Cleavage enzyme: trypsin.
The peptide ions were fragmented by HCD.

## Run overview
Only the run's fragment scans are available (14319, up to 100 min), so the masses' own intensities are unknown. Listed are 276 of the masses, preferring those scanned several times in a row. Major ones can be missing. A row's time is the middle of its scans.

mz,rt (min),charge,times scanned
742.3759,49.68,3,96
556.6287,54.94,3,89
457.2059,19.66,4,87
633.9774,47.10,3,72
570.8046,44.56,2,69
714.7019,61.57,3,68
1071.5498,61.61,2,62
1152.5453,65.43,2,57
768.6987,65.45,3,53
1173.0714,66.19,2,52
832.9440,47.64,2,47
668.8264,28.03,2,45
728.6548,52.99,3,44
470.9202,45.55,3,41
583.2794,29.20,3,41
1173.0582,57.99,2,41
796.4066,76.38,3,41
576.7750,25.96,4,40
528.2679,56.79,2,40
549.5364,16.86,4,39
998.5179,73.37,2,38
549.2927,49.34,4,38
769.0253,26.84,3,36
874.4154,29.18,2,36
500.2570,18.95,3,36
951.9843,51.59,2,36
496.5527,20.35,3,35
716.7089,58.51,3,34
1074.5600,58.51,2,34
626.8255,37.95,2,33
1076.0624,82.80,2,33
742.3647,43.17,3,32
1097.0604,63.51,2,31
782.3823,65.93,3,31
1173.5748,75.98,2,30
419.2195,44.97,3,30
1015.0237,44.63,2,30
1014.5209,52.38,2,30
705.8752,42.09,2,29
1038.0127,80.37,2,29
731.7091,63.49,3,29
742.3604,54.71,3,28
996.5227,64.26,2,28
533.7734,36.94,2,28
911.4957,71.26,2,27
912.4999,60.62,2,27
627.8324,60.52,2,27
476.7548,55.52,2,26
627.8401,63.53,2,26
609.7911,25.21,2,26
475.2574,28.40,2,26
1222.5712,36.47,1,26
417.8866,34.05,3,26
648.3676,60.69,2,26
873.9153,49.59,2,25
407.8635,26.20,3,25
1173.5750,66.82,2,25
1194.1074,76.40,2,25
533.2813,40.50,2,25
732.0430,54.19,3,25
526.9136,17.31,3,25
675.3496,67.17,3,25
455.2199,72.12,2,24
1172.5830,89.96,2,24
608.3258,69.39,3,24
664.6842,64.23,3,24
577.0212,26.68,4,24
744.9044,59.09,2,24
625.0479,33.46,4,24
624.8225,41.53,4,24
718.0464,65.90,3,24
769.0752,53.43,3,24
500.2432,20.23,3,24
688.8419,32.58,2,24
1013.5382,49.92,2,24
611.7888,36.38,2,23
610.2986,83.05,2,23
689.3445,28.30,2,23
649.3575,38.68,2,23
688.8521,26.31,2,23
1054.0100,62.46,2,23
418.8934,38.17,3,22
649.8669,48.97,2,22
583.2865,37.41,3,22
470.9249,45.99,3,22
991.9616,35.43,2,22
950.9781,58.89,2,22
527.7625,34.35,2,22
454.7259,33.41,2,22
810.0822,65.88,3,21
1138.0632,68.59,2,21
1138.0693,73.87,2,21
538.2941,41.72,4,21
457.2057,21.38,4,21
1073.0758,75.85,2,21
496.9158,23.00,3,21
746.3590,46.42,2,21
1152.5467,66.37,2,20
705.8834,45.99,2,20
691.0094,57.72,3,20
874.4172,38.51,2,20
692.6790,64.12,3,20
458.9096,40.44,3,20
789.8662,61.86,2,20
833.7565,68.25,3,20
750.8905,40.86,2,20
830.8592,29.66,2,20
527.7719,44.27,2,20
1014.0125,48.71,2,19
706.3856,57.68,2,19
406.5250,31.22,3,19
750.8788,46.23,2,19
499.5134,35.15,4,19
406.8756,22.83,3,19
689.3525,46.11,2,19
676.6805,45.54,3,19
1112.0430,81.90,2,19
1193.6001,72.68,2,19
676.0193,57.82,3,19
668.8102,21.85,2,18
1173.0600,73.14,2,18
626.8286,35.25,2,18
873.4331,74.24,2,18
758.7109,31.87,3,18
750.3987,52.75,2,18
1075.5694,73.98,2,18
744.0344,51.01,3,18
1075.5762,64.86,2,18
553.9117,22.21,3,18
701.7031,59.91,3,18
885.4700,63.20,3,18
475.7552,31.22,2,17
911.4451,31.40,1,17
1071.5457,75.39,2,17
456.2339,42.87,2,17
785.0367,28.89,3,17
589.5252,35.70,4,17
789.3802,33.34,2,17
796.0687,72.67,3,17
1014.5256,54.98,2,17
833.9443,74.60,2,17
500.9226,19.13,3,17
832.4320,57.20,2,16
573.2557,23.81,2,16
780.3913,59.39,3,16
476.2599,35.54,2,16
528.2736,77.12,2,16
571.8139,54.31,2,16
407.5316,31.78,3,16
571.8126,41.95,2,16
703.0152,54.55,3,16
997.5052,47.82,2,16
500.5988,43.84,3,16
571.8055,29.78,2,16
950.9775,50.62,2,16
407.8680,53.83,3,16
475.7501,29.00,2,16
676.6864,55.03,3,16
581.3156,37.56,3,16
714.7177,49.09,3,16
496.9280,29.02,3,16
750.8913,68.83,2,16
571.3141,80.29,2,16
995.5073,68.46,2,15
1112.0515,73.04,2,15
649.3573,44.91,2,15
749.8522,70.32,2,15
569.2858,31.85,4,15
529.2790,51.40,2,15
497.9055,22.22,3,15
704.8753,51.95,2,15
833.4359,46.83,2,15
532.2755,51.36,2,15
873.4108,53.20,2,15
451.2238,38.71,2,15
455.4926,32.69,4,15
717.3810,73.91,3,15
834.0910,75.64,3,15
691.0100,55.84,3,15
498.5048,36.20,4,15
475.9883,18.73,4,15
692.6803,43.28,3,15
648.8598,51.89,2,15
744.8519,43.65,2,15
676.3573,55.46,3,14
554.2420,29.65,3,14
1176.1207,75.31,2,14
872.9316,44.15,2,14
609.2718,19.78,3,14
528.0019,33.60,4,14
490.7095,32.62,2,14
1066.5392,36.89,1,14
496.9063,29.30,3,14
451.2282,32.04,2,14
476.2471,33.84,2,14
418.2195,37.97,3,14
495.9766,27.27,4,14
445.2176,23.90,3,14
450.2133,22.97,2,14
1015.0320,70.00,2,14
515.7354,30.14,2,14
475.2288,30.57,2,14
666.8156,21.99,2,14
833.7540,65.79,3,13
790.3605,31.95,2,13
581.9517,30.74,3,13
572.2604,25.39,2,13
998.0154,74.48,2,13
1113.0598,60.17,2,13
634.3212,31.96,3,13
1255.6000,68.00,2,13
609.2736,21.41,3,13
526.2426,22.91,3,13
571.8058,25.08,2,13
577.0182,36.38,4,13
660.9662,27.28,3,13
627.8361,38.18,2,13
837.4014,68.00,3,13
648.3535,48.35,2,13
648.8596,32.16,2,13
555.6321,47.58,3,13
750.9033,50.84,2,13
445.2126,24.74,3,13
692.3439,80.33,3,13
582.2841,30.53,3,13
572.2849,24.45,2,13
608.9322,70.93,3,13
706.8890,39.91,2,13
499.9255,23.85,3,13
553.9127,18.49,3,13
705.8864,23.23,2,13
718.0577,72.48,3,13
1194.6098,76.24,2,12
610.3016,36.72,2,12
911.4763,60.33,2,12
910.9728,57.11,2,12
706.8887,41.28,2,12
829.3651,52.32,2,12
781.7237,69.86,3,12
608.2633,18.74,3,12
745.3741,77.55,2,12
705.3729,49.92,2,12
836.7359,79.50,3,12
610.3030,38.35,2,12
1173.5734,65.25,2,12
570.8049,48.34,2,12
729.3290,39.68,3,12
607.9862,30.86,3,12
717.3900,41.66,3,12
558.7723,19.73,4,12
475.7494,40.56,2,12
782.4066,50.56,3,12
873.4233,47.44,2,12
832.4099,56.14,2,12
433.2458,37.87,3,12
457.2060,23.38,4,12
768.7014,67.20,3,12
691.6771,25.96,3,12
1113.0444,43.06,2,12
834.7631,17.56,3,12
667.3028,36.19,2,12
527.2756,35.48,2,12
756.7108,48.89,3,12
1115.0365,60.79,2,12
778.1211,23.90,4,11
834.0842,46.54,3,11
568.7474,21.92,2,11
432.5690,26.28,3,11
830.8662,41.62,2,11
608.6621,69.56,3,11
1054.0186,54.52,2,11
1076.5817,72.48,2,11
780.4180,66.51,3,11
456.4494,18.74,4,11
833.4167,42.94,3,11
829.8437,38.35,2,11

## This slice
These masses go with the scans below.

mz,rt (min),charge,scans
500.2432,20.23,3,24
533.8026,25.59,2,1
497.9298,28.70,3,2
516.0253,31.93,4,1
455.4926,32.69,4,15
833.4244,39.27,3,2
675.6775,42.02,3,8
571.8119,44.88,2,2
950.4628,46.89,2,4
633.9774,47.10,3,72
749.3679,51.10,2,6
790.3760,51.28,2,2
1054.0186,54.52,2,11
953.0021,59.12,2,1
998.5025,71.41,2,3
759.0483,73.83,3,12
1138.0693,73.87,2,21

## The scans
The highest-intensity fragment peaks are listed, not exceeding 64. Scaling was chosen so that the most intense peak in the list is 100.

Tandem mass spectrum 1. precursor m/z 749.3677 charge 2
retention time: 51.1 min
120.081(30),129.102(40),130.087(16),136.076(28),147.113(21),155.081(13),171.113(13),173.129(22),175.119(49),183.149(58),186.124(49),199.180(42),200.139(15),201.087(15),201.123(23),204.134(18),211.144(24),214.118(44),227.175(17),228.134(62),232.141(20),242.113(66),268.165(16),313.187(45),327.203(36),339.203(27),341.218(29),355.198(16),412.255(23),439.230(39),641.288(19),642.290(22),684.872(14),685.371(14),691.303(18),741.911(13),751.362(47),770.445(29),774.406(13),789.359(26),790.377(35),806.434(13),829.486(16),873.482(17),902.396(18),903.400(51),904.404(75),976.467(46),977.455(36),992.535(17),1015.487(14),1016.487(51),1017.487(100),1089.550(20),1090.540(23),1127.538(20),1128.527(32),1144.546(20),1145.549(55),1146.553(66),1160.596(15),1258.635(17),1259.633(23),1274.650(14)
Proposed peptide: SGPLQLNFSDTYR (0.99)
Matched peaks: 242.113: b3 | 175.119: y1 | 214.118: a3 | 439.230: y3 | 327.203: a4 | 120.081: imm F | 136.076: imm Y | 641.288: y5 | 902.396: y7 | 355.198: b4 | 1015.487: y8

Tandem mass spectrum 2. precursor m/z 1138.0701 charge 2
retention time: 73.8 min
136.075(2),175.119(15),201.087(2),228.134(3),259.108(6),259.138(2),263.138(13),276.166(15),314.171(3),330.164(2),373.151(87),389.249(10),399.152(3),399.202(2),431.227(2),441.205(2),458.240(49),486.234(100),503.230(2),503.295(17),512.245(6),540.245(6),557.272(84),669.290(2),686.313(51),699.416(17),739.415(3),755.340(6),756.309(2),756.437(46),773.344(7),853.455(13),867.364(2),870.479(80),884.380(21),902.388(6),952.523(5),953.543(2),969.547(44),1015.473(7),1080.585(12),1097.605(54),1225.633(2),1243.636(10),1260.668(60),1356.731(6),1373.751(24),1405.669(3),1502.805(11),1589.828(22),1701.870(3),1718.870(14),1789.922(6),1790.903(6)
Proposed peptide: (pyro)-QFNLGETELYQVNGPVNLTR (0.99)
Matched peaks: 486.234: b4 | 373.151: b3 | 870.479: y8 | 1260.668: y11 | 1097.605: y10 | 458.240: a4 | 756.437: y7 | 969.547: y9 | 1373.751: y12 | 884.380: b8-H2O | 699.416: y6 | 503.295: y4 | 276.166: y2 | 175.119: y1 | 853.455: y8-NH3 | 1080.585: y10-NH3 | 1502.805: y13 | 389.249: y3 | 1243.636: y11-NH3 | 773.344: b7 | 1015.473: b9 | 259.108: b2 | 1356.731: y12-NH3 | 755.340: b7-H2O | 902.388: b8 | 1789.922: y16 | 952.523: y9-NH3 | 739.415: y7-NH3 | 1405.669: b12 | 228.134: int. NL | 136.075: imm Y | 259.138: y2-NH3

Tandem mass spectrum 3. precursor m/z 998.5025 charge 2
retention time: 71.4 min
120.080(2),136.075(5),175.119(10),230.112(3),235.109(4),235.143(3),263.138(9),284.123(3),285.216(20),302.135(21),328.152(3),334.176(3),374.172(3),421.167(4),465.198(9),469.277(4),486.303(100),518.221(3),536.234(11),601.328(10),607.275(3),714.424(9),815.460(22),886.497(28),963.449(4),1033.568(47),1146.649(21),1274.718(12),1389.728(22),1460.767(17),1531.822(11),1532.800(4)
Proposed peptide: SDVYAADQLFATLDPTLR (0.99)
Matched peaks: 486.303: y4 | 1033.568: y9 | 886.497: y8 | 1389.728: y12 | 815.460: y7 | 1146.649: y10 | 302.135: b3 | 1460.767: y13 | 1274.718: y11 | 1531.822: y14 | 536.234: b5 | 601.328: y5 | 175.119: y1 | 465.198: b4 | 263.138: int. VY | 714.424: y6 | 136.075: imm Y | 469.277: y4-NH3 | 235.109: int. YA | 963.449: b9 | 518.221: b5-H2O | 607.275: b6 | 235.143: int. VY-CO | 334.176: int. VYA | 284.123: b3-H2O | 120.080: imm F

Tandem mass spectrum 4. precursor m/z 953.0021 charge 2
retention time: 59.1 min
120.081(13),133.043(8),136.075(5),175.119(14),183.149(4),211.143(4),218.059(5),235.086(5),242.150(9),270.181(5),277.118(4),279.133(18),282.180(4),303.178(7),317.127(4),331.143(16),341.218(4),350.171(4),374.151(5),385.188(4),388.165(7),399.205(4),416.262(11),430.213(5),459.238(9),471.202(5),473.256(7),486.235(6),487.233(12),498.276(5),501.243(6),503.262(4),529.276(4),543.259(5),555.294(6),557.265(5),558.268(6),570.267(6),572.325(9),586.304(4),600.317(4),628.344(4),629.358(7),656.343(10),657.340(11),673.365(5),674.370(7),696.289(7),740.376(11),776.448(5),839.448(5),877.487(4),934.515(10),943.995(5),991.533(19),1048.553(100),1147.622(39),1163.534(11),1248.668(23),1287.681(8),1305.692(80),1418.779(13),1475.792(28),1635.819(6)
Proposed peptide: VGIC(cam)GLGTVGGGTFNVLQR (0.99)
Matched peaks: 1048.553: y10 | 1305.692: y13 | 1147.622: y11 | 1475.792: y15 | 1248.668: y12 | 991.533: y9 | 331.143: int. GIC(cam) | 175.119: y1 | 120.081: imm F | 1418.779: y14 | 487.233: b5 | 657.340: b7 | 740.376: b8-H2O | 416.262: y3 | 934.515: y8 | 459.238: a5 | 242.150: int. LQ | 572.325: a6 | 1287.681: y13-H2O | 133.043: imm C(cam) | 388.165: int. GIC(cam)G | 303.178: y2 | 1635.819: y16 | 839.448: b9-H2O | 430.213: b4 | 270.181: b3 | 776.448: y6 | 218.059: int. C(cam)G | 943.995: precursor-H2O++ | 877.487: y7 | 341.218: int. VLQ | 600.317: b6

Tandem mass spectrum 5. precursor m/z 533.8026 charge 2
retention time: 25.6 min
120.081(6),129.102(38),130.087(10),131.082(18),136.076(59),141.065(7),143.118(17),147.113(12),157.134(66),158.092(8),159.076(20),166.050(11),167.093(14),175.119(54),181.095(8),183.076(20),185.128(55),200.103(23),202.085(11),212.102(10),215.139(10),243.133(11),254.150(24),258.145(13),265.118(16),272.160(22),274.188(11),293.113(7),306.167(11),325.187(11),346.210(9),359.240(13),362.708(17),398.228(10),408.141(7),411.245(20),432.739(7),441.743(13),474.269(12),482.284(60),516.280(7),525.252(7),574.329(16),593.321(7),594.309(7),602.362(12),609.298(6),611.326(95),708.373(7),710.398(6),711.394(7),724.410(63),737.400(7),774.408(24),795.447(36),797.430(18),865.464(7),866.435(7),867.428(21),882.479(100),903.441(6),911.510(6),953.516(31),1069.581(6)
Proposed peptide: LASALEAHVR (0.99)
Matched peaks: 882.479: y8 | 611.326: y5 | 157.134: a2 | 724.410: y6 | 482.284: y4 | 185.128: b2 | 175.119: y1 | 795.447: y7 | 953.516: y9 | 254.150: b3-H2O | 272.160: b3 | 411.245: y3 | 159.076: int. AS | 131.082: int. AS-CO | 362.708: y6++ | 441.743: y8++ | 306.167: y5++ | 274.188: y2 | 243.133: int. LE | 325.187: b4-H2O | 398.228: y7++ | 215.139: int. LE-CO | 158.092: y1-NH3 | 432.739: y8-H2O++ | 593.321: y5-H2O | 141.065: int. AS-H2O

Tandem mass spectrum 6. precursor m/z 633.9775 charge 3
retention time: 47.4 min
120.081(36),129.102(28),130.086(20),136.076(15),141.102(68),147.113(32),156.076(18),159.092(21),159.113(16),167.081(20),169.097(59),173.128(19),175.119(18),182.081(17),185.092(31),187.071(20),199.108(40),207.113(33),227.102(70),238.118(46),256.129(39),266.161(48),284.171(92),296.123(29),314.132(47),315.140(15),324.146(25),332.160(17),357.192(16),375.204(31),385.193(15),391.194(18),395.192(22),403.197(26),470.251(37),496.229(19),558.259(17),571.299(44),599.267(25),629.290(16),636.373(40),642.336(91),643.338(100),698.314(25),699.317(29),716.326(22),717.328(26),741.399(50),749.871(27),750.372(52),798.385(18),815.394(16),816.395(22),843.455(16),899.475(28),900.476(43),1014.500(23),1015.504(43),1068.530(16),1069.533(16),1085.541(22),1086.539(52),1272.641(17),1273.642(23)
Proposed peptide: APSFPESVADGTVATWHK (0.95)
Matched peaks: 284.171: y2 | 642.336: y5 | 227.102: int. PE | 141.102: a2 | 169.097: b2 | 741.399: y6 | 266.161: y2-H2O | 314.132: int. PES | 238.118: b3-H2O | 571.299: y4 | 199.108: int. PE-CO | 256.129: b3 | 470.251: y3 | 120.081: imm F | 147.113: y1 | 185.092: int. PS | 375.204: a4 | 296.123: int. PES-H2O | 899.475: y8 | 129.102: y1-H2O | 403.197: b4 | 324.146: int. WH | 599.267: int. PESVAD | 698.314: b7-H2O | 1014.500: y9 | 716.326: b7 | 1085.541: y10 | 159.092: imm W | 167.081: int. PS-H2O | 187.071: int. AD | 130.086: y1-NH3 | 496.229: int. ATWH | 332.160: int. PSF | 558.259: int. PSFPE | 815.394: b8 | 629.290: b6

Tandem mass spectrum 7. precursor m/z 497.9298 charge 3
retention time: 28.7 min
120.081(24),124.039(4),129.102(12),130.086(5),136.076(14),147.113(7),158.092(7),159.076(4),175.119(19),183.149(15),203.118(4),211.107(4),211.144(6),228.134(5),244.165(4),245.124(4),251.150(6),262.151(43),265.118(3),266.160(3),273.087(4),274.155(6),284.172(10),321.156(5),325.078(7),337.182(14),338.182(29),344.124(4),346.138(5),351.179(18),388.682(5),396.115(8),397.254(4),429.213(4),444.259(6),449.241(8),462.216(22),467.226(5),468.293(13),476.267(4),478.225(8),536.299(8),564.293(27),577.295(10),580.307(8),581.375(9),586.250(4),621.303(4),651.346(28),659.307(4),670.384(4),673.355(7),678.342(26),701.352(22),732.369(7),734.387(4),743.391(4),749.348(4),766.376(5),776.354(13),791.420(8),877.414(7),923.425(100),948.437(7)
Proposed peptide: RPFYHLTVTDSR (0.90)
Matched peaks: 262.151: y2 | 564.293: b4 | 678.342: y6 | 120.081: imm F | 701.352: b5 | 175.119: y1 | 351.179: b5++ | 136.076: imm Y | 577.295: y5 | 449.241: b7-H2O++ | 478.225: y4 | 791.420: y7 | 536.299: a4 | 158.092: y1-NH3 | 673.355: a5 | 245.124: y2-NH3

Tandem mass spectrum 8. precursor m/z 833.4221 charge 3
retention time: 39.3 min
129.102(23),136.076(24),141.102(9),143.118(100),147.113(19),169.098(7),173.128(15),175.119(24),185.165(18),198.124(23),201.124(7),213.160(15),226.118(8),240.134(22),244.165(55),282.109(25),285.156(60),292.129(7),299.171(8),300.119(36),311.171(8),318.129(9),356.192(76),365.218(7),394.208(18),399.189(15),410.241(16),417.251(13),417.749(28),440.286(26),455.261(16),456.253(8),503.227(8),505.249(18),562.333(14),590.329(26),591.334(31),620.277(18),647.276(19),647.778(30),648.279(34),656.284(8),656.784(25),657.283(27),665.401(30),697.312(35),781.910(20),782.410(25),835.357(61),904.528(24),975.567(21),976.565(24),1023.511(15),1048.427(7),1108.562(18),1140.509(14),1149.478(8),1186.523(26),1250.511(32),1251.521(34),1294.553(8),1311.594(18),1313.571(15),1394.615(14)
Proposed peptide: LNAVSSGGNHGDDSVLAAPAGPAPVPK (0.90)
Matched peaks: 285.156: int. NAV | 244.165: y2 | 697.312: b15-NH3++ | 648.279: b14-NH3++ isotope | 647.778: b14-NH3++ | 665.401: y7 | 440.286: y4 | 904.528: y10 | 976.565: y11 isotope | 129.102: y1-H2O | 240.134: int. AAP | 975.567: y11 | 647.276: b14-H2O++ | 147.113: y1 | 394.208: int. PAGPA | 417.251: y9++ | 311.171: int. AAPA | 1294.553: b14-NH3 | 299.171: b3 | 656.284: b14++ | 226.118: int. PAG | 365.218: int. PAPV

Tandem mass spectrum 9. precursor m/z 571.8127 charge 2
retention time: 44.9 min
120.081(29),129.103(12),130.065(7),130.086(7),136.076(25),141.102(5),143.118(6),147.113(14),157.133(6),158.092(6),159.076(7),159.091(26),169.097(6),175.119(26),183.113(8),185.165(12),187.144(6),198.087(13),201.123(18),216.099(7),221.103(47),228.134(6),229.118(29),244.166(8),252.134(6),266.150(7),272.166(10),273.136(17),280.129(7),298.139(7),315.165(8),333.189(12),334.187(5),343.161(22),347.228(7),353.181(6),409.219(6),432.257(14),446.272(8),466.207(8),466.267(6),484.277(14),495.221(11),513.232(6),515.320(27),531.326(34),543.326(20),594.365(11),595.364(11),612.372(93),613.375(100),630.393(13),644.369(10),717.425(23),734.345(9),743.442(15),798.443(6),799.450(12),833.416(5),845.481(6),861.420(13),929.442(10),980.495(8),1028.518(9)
Proposed peptide: (pyro)-QSVQSVVVSAR (0.99)
Matched peaks: 613.375: y6-NH3 | 531.326: y5 | 175.119: y1 | 717.425: y7 | 432.257: y4 | 630.393: y6 | 333.189: y3 | 495.221: b5-H2O | 315.165: int. SVQ | 280.129: b3-H2O | 298.139: b3 | 845.481: y8 | 158.092: y1-NH3 | 513.232: b5
Probable co-eluting peptide: LDNWPPASLK, charge 2, m/z 570.80; its peaks: 147.113: y1 | 229.118: b2 | 343.161: b3 | 347.228: y3 | 515.320: y5 | 612.372: y6

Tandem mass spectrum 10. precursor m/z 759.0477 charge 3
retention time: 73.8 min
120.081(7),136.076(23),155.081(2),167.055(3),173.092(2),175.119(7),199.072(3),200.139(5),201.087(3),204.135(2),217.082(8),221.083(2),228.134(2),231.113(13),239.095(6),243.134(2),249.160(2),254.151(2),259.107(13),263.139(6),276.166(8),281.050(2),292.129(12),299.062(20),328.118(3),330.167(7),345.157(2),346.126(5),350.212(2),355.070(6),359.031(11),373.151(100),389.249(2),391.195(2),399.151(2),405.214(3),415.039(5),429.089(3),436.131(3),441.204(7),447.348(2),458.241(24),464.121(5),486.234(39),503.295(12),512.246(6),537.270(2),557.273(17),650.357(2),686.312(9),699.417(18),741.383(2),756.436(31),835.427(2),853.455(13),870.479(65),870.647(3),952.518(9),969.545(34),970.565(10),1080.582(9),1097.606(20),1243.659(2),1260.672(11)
The same neutral mass as scan 2, in a different charge state and at about the same time. Shared peaks include scan 2's y3, y4, y6, y7, y8, y9, y10 and y11.
Proposed peptide: (pyro)-QFNLGETELYQVNGPVNLTR (0.99)
Matched peaks: 373.151: b3 | 870.479: y8 | 486.234: b4 | 969.545: y9 | 756.436: y7 | 458.241: a4 | 136.076: imm Y | 1097.606: y10 | 699.417: y6 | 853.455: y8-NH3 | 231.113: a2 | 259.107: b2 | 503.295: y4 | 292.129: int. YQ | 1260.672: y11 | 952.518: y9-NH3 | 1080.582: y10-NH3 | 276.166: y2 | 175.119: y1 | 120.081: imm F | 200.139: int. NL-CO | 405.214: int. LYQ | 243.134: int. EL | 345.157: a3 | 350.212: y6++ | 389.249: y3 | 155.081: int. GP | 254.151: int. GPV | 391.195: int. YQV | 228.134: int. NL

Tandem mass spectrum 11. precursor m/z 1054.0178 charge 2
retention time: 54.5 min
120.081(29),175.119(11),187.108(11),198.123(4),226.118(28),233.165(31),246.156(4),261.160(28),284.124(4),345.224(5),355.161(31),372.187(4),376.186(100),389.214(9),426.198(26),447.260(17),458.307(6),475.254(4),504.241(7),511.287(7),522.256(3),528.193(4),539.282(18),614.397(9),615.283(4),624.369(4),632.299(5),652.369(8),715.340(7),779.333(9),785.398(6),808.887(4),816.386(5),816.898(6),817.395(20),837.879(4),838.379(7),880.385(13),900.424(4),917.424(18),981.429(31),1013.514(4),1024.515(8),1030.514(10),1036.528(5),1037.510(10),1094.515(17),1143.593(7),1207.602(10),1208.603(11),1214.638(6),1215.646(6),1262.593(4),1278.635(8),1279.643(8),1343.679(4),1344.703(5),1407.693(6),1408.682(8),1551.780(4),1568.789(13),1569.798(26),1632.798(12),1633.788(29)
Proposed peptide: FLDVPQEALITTM(ox)QDNQK (0.99)
Matched peaks: 376.186: b3 | 233.165: a2 | 981.429: y8 | 355.161: int. PQE | 120.081: imm F | 226.118: int. PQ | 261.160: b2 | 426.198: int. PQEA | 539.282: int. PQEAL | 447.260: a4 | 1094.515: y9 | 880.385: y7 | 1568.789: y14-CH4SO | 1632.798: y14 | 1208.603: y10 isotope | 1030.514: y9-CH4SO | 1207.602: y10 | 779.333: y6 | 389.214: y3 | 1279.643: y11 isotope | 1278.635: y11 | 652.369: int. PQEALI | 1143.593: y10-CH4SO | 715.340: y6-CH4SO | 504.241: y4 | 816.898: y14++ | 1215.646: y11-CH4SO isotope | 1214.638: y11-CH4SO | 632.299: y5 | 816.386: y7-CH4SO | 475.254: b4 | 198.123: int. PQ-CO | 1343.679: y12-CH4SO | 372.187: y3-NH3

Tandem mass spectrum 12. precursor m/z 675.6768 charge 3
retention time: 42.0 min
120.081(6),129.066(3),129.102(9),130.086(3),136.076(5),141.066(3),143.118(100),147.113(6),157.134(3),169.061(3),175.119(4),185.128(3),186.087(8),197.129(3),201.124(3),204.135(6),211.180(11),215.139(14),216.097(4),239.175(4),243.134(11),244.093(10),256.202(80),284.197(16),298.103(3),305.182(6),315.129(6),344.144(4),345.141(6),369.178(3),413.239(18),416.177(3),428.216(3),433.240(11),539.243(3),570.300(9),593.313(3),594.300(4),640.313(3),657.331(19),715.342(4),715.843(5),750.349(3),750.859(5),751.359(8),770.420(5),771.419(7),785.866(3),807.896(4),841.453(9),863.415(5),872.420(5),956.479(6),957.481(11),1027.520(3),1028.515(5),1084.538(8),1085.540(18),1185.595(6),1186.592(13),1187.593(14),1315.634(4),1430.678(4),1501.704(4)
Proposed peptide: (cam)-LIEIANETGADAISHGATGK (0.75)
Matched peaks: 143.118: a1 | 256.202: a2 | 657.331: y7 | 413.239: b3 | 284.197: b2 | 215.139: int. IE-CO | 433.240: y5 | 243.134: int. IE | 244.093: int. NE | 841.453: y9 | 129.102: y1-H2O | 570.300: y6 | 1084.538: y12 | 186.087: int. AN | 1185.595: y13 | 345.141: int. NET | 315.129: int. ANE | 204.135: y2 | 305.182: y3 | 147.113: y1 | 956.479: y10 | 770.420: y8 | 216.097: int. NE-CO | 185.128: int. IA | 201.124: int. IS | 428.216: int. EIAN | 129.066: int. GA | 1027.520: y11 | 416.177: int. ANET | 157.134: int. IA-CO | 130.086: y1-NH3

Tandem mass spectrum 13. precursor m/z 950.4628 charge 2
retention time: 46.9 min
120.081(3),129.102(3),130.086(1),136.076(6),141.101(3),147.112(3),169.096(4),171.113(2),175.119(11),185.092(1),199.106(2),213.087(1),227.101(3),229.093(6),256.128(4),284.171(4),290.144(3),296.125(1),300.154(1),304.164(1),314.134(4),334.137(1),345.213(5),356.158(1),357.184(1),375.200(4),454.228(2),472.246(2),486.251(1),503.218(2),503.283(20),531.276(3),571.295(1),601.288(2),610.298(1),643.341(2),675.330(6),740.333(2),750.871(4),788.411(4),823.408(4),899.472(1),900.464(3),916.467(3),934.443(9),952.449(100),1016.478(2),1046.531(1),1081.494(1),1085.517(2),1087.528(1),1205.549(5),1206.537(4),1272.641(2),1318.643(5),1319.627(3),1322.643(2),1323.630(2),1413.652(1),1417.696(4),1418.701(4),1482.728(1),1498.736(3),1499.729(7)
Same neutral mass as scan 6, in a different charge state and at about the same time. Recurring here: that scan's b2, b3, y1, y2, y4 and y8.
Proposed peptide: APSFPESVADGTVATWHK (0.85)
Matched peaks: 256.128: b3 | 284.171: y2 | 169.096: b2 | 147.112: y1 | 129.102: y1-H2O | 120.081: imm F | 141.101: a2 | 571.295: y4 | 899.472: y8 | 130.086: y1-NH3

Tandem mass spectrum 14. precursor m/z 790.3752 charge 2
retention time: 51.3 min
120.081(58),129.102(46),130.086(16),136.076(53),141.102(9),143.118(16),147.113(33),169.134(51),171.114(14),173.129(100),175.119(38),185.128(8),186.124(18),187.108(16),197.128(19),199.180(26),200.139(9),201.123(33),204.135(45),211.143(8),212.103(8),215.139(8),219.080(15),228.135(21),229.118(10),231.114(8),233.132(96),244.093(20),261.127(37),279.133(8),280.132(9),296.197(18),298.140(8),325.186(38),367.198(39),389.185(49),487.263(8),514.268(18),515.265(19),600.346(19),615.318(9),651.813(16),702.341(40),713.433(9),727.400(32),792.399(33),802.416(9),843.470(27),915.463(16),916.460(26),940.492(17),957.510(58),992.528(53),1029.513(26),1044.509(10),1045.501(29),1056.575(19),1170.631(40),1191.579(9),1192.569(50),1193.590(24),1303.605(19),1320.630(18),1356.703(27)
Proposed peptide: M(ox)LQFENVSTFYGK (0.99)
Matched peaks: 233.132: a2 | 120.081: imm F | 136.076: imm Y | 389.185: b3 | 129.102: y1-H2O | 204.135: y2 | 702.341: y6 | 367.198: y3 | 325.186: b3-CH4SO | 261.127: b2 | 147.113: y1 | 197.128: b2-CH4SO | 186.124: y2-H2O | 514.268: y4 | 915.463: y8 | 651.813: y11-NH3++ | 130.086: y1-NH3 | 187.108: y2-NH3 | 1044.509: y9 | 615.318: y5 | 1191.579: y10

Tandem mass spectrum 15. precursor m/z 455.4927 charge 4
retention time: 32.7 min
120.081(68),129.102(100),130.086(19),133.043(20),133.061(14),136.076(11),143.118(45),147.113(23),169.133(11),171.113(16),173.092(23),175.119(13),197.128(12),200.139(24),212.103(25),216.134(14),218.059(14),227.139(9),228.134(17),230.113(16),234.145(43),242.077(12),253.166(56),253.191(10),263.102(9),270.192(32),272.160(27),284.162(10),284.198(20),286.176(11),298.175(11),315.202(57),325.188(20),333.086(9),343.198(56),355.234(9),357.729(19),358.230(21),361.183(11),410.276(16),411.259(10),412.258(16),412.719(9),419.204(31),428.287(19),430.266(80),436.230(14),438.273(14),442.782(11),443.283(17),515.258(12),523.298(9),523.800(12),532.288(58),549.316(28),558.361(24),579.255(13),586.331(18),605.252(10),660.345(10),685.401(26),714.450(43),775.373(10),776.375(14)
Proposed peptide: IRFDQDC(cam)GIGVKPVSK (0.99)
Matched peaks: 129.102: y1-H2O | 430.266: y4 | 120.081: imm F | 532.288: b4 | 315.202: y3-H2O | 253.166: b2-NH3 | 143.118: int. GI-CO | 714.450: y7 | 234.145: y2 | 270.192: b2 | 419.204: int. RFD | 558.361: y5 | 147.113: y1 | 133.043: imm C(cam) | 357.729: y7++ | 130.086: y1-NH3 | 228.134: int. GIG | 171.113: int. GI | 412.258: y4-H2O | 218.059: int. C(cam)G | 216.134: y2-H2O | 197.128: int. PV | 515.258: b4-NH3 | 169.133: int. PV-CO | 442.782: y9++ | 775.373: b6 | 284.162: int. PVS | 660.345: b5 | 263.102: int. FD | 333.086: int. DC(cam)G

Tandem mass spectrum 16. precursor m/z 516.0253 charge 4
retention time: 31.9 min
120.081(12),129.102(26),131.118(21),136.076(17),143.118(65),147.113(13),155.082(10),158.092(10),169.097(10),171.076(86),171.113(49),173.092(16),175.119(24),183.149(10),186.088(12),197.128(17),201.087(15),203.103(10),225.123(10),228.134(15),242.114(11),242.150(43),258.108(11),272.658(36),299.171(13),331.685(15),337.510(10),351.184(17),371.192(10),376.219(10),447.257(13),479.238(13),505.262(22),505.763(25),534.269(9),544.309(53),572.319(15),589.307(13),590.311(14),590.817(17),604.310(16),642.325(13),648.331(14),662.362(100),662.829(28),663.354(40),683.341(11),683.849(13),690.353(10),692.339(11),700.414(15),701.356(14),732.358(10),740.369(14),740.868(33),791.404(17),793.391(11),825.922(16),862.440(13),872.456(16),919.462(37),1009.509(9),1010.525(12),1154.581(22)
Proposed peptide: LQGLGINADGIHGDKPQATR (0.99)
Matched peaks: 242.150: b2 | 505.763: y9++ isotope | 175.119: y1 | 505.262: y9++ | 590.817: y11++ isotope | 872.456: y8 | 572.319: y5 | 700.414: y6 | 740.369: y14++ | 590.311: y11++ | 299.171: b3 | 683.849: y13++ isotope | 683.341: y13++ | 158.092: y1-NH3 | 225.123: b2-NH3 | 1009.509: y9

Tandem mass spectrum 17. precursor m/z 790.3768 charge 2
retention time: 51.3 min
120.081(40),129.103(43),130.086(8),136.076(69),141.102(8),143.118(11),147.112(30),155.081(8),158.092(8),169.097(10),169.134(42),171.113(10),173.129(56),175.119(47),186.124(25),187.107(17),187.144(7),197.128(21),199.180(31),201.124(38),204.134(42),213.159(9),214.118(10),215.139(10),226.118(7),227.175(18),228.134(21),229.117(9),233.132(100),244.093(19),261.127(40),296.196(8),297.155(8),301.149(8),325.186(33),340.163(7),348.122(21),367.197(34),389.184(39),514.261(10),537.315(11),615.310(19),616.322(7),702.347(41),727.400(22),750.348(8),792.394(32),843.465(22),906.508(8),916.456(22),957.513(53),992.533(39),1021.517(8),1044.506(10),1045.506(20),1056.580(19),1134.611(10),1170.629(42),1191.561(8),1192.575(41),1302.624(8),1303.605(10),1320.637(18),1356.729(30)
Same precursor as scan 14 and at about the same time. The peaks in common include scan 14's y1, y2, y3, y4, y5, y6, y9 and y10.
Proposed peptide: M(ox)LQFENVSTFYGK (0.99)
Matched peaks: 233.132: a2 | 136.076: imm Y | 129.103: y1-H2O | 204.134: y2 | 702.347: y6 | 261.127: b2 | 120.081: imm F | 389.184: b3 | 367.197: y3 | 325.186: b3-CH4SO | 147.112: y1 | 186.124: y2-H2O | 197.128: b2-CH4SO | 615.310: y5 | 187.107: y2-NH3 | 514.261: y4 | 1044.506: y9 | 301.149: int. NVS | 130.086: y1-NH3 | 1191.561: y10

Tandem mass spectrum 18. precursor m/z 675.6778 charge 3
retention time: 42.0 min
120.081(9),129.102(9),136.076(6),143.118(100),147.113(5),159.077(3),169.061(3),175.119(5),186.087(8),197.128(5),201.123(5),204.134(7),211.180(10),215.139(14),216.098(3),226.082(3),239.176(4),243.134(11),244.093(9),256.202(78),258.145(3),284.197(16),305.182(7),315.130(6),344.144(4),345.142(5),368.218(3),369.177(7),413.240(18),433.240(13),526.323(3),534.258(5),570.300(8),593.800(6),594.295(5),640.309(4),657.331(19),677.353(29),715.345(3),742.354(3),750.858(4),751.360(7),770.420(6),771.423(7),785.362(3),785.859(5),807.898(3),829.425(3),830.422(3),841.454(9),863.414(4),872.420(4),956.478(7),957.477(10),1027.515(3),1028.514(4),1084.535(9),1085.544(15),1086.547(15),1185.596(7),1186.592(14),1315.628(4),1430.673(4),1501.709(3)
Proposed peptide: (cam)-LIEIANETGADAISHGATGK (0.75)
Matched peaks: 143.118: a1 | 256.202: a2 | 657.331: y7 | 413.240: b3 | 284.197: b2 | 215.139: int. IE-CO | 433.240: y5 | 243.134: int. IE | 841.454: y9 | 244.093: int. NE | 129.102: y1-H2O | 1084.535: y12 | 570.300: y6 | 186.087: int. AN | 956.478: y10 | 1185.596: y13 | 305.182: y3 | 204.134: y2 | 315.130: int. ANE | 770.420: y8 | 534.258: y12-NH3++ | 201.123: int. IS | 147.113: y1 | 345.142: int. NET | 640.309: y7-NH3 | 226.082: int. NE-H2O | 216.098: int. NE-CO | 526.323: b4 | 159.077: int. TG | 1027.515: y11

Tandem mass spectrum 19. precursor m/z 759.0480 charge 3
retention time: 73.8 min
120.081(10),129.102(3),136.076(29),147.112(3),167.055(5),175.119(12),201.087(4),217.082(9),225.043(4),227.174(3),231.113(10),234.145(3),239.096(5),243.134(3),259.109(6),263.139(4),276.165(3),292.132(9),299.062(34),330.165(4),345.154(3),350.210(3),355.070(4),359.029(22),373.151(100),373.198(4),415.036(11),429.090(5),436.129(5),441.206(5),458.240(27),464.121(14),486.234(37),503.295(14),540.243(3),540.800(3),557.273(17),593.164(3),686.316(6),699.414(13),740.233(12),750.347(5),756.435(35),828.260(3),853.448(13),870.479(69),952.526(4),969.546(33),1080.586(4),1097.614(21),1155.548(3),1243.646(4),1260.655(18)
Same precursor as scan 10 and at about the same time. Recurring here: that scan's y4, y6, y6++, y7, y8, y9, y10 and y11.
Proposed peptide: (pyro)-QFNLGETELYQVNGPVNLTR (0.99)
Matched peaks: 373.151: b3 | 870.479: y8 | 486.234: b4 | 756.435: y7 | 969.546: y9 | 136.076: imm Y | 458.240: a4 | 1097.614: y10 | 1260.655: y11 | 503.295: y4 | 699.414: y6 | 853.448: y8-NH3 | 175.119: y1 | 120.081: imm F | 231.113: a2 | 259.109: b2 | 952.526: y9-NH3 | 1080.586: y10-NH3 | 1243.646: y11-NH3 | 276.165: y2 | 243.134: int. EL | 345.154: a3 | 350.210: y6++ | 540.800: y10-NH3++

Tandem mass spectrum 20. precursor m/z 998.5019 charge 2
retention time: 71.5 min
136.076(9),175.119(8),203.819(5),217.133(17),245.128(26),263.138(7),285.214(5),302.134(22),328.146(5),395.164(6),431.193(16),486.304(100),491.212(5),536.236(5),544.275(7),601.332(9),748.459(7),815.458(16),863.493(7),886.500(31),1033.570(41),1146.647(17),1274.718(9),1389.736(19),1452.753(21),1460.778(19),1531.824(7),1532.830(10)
The same precursor as scan 3 and at about the same time. Shared peaks include scan 3's y7, y8, y9, y10, y11, y12, y13 and y14.
Proposed peptide: SDVYAADQLFATLDPTLR (0.99)
Matched peaks: 486.304: y4 | 1033.570: y9 | 886.500: y8 | 302.134: b3 | 1389.736: y12 | 1460.778: y13 | 1146.647: y10 | 815.458: y7 | 1532.830: y14 isotope | 1274.718: y11 | 601.332: y5 | 136.076: imm Y | 175.119: y1 | 263.138: int. VY | 1531.824: y14 | 536.236: b5

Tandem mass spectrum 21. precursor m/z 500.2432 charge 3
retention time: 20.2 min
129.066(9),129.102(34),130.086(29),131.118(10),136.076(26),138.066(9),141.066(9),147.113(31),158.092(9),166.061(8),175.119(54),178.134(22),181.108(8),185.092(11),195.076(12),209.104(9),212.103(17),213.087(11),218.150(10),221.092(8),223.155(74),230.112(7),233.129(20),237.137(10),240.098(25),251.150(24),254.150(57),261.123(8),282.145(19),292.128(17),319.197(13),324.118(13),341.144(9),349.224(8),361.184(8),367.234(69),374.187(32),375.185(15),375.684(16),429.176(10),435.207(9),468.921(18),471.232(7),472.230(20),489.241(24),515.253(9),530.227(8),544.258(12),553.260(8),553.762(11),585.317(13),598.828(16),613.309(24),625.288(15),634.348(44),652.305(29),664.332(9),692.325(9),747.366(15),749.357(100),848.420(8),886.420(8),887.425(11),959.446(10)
Proposed peptide: HIGYAAHPYQADR (0.99)
Matched peaks: 749.357: y6 | 223.155: a2 | 175.119: y1 | 652.305: y5 | 136.076: imm Y | 251.150: b2 | 613.309: b6 | 489.241: y4 | 292.128: int. GYA | 375.684: b7++ | 375.185: y6++ | 585.317: a6 | 158.092: y1-NH3 | 886.420: y7 | 361.184: y3 | 471.232: b4

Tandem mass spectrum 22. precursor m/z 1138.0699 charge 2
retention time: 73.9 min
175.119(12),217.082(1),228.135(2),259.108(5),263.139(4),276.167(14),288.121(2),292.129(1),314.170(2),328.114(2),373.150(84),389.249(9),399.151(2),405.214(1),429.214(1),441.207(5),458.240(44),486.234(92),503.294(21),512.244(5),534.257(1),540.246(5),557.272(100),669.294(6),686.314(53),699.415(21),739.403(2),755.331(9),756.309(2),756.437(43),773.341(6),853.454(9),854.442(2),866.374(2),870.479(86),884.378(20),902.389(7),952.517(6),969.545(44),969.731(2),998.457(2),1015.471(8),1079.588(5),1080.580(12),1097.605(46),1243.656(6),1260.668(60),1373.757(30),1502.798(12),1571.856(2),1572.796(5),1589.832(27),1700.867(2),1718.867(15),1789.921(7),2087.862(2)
The same precursor as scan 2 and at about the same time. The peaks in common include scan 2's y7, y8, y9, y10, y11, y12, y13 and y16.
Proposed peptide: (pyro)-QFNLGETELYQVNGPVNLTR (0.99)
Matched peaks: 486.234: b4 | 870.479: y8 | 373.150: b3 | 1260.668: y11 | 1097.605: y10 | 458.240: a4 | 969.545: y9 | 756.437: y7 | 1373.757: y12 | 503.294: y4 | 699.415: y6 | 884.378: b8-H2O | 276.167: y2 | 175.119: y1 | 1502.798: y13 | 1080.580: y10-NH3 | 755.331: b7-H2O | 389.249: y3 | 853.454: y8-NH3 | 1015.471: b9 | 1789.921: y16 | 902.389: b8 | 773.341: b7 | 952.517: y9-NH3 | 259.108: b2 | 1079.588: y10-H2O | 739.403: y7-NH3 | 288.121: int. GET | 228.135: int. NL | 405.214: int. LYQ | 292.129: int. YQ | 534.257: int. ELYQ

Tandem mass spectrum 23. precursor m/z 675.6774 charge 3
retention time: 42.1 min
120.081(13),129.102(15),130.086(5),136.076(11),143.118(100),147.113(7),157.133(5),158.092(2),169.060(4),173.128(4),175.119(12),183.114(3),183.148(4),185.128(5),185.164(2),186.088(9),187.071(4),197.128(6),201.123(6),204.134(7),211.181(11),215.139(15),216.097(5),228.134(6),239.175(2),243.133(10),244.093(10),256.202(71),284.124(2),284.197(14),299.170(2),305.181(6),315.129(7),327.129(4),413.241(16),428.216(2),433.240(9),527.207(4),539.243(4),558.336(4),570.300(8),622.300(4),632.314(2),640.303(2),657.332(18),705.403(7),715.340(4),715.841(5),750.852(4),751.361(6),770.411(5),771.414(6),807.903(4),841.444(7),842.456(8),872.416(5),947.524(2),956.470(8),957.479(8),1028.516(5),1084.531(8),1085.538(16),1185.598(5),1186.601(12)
Proposed peptide: (cam)-LIEIANETGADAISHGATGK (0.75)
Matched peaks: 143.118: a1 | 256.202: a2 | 657.332: y7 | 413.241: b3 | 215.139: int. IE-CO | 129.102: y1-H2O | 284.197: b2 | 243.133: int. IE | 244.093: int. NE | 186.088: int. AN | 433.240: y5 | 957.479: y10 isotope | 1084.531: y12 | 570.300: y6 | 956.470: y10 | 841.444: y9 | 315.129: int. ANE | 204.134: y2 | 147.113: y1 | 201.123: int. IS | 305.181: y3 | 1185.598: y13 | 216.097: int. NE-CO | 185.128: int. IA | 130.086: y1-NH3 | 770.411: y8 | 157.133: int. IA-CO | 187.071: int. AD | 173.128: int. IS-CO | 183.114: int. IS-H2O | 428.216: int. EIAN | 158.092: int. AN-CO | 640.303: y7-NH3 | 299.170: int. IAN

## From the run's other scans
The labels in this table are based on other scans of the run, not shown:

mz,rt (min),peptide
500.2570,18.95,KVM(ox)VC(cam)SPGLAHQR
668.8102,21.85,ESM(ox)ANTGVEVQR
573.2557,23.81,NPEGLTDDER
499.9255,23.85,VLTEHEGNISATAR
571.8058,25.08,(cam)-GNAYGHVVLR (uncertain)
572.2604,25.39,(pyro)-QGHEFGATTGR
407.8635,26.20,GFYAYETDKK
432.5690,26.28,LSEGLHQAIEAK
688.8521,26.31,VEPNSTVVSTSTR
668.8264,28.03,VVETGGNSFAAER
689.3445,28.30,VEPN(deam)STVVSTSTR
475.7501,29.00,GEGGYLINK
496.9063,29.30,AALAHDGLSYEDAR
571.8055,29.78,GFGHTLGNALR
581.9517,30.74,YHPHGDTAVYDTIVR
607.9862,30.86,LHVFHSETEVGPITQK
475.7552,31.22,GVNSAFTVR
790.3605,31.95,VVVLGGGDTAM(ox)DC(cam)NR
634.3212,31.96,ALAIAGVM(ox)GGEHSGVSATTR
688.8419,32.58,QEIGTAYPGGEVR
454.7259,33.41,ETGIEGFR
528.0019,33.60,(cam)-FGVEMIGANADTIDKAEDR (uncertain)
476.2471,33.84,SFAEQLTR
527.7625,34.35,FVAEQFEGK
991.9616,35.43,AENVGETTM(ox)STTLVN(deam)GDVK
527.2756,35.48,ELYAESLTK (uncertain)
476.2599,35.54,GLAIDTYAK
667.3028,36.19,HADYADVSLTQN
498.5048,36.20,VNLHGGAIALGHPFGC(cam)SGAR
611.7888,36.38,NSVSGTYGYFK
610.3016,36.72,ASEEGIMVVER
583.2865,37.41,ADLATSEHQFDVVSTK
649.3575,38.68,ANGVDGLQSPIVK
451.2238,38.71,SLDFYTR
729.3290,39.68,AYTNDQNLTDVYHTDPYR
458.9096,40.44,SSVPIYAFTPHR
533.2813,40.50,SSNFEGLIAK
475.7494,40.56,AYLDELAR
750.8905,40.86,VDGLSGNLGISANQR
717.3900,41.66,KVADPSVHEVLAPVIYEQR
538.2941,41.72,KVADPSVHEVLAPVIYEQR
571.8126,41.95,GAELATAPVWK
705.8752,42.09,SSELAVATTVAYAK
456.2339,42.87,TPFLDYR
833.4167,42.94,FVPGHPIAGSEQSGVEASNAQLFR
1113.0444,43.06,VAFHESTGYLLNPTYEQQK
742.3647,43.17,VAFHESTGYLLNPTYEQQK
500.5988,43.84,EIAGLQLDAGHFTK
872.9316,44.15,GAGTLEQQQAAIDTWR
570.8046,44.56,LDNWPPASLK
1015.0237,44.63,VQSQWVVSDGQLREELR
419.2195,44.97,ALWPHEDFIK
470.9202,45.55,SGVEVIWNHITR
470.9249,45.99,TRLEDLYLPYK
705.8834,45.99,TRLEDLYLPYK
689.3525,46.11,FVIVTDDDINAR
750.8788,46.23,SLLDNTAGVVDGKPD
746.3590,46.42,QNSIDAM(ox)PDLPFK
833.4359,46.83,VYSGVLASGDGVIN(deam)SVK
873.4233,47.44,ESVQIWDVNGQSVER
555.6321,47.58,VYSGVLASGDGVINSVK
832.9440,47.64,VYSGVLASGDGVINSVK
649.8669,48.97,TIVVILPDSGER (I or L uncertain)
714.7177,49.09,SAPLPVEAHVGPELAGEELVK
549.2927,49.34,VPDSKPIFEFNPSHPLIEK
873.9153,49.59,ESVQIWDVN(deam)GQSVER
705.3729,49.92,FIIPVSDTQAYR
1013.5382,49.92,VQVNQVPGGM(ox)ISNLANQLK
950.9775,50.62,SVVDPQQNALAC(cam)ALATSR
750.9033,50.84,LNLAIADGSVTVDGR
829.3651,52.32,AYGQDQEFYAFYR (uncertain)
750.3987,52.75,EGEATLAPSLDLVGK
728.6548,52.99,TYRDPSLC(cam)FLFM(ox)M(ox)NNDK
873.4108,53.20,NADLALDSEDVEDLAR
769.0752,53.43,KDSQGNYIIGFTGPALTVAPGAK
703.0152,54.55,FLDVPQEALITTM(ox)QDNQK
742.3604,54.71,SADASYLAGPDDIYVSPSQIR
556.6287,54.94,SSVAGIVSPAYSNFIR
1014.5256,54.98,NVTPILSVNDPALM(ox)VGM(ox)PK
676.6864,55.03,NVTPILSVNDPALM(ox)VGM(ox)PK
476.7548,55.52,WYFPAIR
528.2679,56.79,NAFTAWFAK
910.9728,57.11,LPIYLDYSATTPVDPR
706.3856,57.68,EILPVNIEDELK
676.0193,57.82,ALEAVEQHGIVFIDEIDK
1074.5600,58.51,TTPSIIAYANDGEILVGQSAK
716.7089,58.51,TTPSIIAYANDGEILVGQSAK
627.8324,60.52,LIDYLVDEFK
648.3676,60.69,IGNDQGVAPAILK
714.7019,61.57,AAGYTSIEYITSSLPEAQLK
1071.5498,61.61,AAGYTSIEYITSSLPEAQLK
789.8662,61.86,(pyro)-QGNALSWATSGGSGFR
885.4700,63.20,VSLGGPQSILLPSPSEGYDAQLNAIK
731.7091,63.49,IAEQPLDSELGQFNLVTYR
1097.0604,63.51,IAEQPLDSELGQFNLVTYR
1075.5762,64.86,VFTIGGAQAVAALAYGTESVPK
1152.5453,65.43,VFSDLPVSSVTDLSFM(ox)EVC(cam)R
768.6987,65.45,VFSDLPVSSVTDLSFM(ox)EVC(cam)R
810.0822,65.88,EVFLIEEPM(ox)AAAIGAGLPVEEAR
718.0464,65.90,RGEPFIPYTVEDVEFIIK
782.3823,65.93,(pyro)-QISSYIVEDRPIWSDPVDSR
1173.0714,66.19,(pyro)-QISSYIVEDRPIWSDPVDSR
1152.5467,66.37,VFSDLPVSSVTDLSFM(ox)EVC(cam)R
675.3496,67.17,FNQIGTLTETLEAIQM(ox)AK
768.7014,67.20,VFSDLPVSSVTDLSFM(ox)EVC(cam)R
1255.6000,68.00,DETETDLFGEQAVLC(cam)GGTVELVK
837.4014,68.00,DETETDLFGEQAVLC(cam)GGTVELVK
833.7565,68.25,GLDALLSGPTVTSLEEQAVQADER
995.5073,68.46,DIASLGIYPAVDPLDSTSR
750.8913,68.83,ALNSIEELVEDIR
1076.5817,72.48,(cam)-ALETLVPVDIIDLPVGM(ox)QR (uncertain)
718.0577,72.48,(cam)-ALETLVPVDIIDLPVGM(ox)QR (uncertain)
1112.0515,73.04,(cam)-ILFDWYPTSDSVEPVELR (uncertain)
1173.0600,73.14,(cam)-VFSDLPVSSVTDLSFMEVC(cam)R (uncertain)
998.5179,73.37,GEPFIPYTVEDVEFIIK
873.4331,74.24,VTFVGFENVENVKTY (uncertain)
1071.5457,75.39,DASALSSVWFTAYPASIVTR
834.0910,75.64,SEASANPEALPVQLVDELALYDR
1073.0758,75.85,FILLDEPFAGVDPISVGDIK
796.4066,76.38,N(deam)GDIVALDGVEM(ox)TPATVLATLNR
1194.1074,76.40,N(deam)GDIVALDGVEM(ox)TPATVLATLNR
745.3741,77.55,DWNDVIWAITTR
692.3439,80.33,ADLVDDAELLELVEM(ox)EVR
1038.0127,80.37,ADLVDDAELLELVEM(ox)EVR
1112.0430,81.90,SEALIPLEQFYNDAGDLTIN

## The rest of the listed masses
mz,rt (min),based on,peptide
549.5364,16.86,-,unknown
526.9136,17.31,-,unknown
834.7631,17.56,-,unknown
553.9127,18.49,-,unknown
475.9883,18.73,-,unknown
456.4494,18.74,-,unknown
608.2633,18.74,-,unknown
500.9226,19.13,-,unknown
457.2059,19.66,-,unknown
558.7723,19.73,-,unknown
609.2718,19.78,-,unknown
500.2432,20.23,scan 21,HIGYAAHPYQADR
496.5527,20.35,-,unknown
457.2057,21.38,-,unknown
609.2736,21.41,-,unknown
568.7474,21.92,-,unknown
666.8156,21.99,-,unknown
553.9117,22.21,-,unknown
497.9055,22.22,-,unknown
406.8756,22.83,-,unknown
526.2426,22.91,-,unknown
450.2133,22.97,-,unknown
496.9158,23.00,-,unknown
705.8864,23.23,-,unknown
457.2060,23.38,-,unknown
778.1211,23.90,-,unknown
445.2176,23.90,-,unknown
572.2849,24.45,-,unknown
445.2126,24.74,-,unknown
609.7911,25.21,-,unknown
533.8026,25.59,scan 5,LASALEAHVR
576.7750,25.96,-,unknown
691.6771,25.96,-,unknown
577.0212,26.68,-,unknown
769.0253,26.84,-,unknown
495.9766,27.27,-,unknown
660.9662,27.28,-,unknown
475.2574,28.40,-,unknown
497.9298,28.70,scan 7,RPFYHLTVTDSR
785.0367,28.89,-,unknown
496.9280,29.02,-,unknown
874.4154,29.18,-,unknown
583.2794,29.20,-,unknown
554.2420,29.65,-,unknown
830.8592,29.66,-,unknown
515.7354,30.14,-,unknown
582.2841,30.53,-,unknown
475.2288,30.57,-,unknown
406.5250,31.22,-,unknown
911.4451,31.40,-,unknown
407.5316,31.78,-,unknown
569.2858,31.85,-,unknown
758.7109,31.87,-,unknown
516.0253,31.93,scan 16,LQGLGINADGIHGDKPQATR
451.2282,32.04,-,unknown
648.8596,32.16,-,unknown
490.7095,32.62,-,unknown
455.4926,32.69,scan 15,IRFDQDC(cam)GIGVKPVSK
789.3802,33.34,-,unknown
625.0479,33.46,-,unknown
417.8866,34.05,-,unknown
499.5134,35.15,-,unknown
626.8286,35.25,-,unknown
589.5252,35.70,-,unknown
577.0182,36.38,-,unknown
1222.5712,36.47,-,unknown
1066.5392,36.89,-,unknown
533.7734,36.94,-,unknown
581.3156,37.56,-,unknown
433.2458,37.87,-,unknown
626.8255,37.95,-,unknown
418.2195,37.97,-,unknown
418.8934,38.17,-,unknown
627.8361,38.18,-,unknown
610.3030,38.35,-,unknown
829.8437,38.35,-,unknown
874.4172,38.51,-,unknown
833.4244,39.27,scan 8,LNAVSSGGNHGDDSVLAAPAGPAPVPK
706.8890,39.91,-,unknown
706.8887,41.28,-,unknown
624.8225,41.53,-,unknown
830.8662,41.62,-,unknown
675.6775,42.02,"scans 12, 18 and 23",(cam)-LIEIANETGADAISHGATGK (uncertain)
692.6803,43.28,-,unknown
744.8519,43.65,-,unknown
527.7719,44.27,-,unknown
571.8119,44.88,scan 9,(pyro)-QSVQSVVVSAR
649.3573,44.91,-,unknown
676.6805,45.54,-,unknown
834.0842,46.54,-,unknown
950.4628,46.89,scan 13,APSFPESVADGTVATWHK
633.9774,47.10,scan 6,APSFPESVADGTVATWHK
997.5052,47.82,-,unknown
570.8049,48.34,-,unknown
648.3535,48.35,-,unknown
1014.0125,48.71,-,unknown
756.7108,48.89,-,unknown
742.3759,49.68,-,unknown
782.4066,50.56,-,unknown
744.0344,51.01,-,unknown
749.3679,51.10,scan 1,SGPLQLNFSDTYR
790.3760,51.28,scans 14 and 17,M(ox)LQFENVSTFYGK
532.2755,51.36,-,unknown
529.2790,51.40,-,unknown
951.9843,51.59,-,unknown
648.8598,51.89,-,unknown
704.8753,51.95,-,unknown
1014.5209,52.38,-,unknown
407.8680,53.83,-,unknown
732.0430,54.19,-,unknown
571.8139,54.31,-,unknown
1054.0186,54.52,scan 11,FLDVPQEALITTM(ox)QDNQK
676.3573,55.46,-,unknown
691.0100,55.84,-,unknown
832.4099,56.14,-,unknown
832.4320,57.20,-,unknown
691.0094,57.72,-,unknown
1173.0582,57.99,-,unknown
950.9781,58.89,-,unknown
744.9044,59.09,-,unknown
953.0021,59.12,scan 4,VGIC(cam)GLGTVGGGTFNVLQR
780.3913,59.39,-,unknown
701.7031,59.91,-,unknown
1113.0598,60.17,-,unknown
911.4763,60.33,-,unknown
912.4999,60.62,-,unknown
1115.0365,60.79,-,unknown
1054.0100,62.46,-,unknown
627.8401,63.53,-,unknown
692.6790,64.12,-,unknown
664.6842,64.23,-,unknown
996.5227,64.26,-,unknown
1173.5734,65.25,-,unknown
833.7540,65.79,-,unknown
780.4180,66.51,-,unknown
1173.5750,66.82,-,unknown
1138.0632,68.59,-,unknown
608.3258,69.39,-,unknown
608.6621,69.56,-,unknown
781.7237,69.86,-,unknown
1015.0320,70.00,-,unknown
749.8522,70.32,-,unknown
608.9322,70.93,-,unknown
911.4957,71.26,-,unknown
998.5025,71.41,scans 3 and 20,SDVYAADQLFATLDPTLR
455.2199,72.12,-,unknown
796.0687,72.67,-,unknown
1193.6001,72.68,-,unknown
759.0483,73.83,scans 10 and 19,(pyro)-QFNLGETELYQVNGPVNLTR
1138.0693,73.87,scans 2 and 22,(pyro)-QFNLGETELYQVNGPVNLTR
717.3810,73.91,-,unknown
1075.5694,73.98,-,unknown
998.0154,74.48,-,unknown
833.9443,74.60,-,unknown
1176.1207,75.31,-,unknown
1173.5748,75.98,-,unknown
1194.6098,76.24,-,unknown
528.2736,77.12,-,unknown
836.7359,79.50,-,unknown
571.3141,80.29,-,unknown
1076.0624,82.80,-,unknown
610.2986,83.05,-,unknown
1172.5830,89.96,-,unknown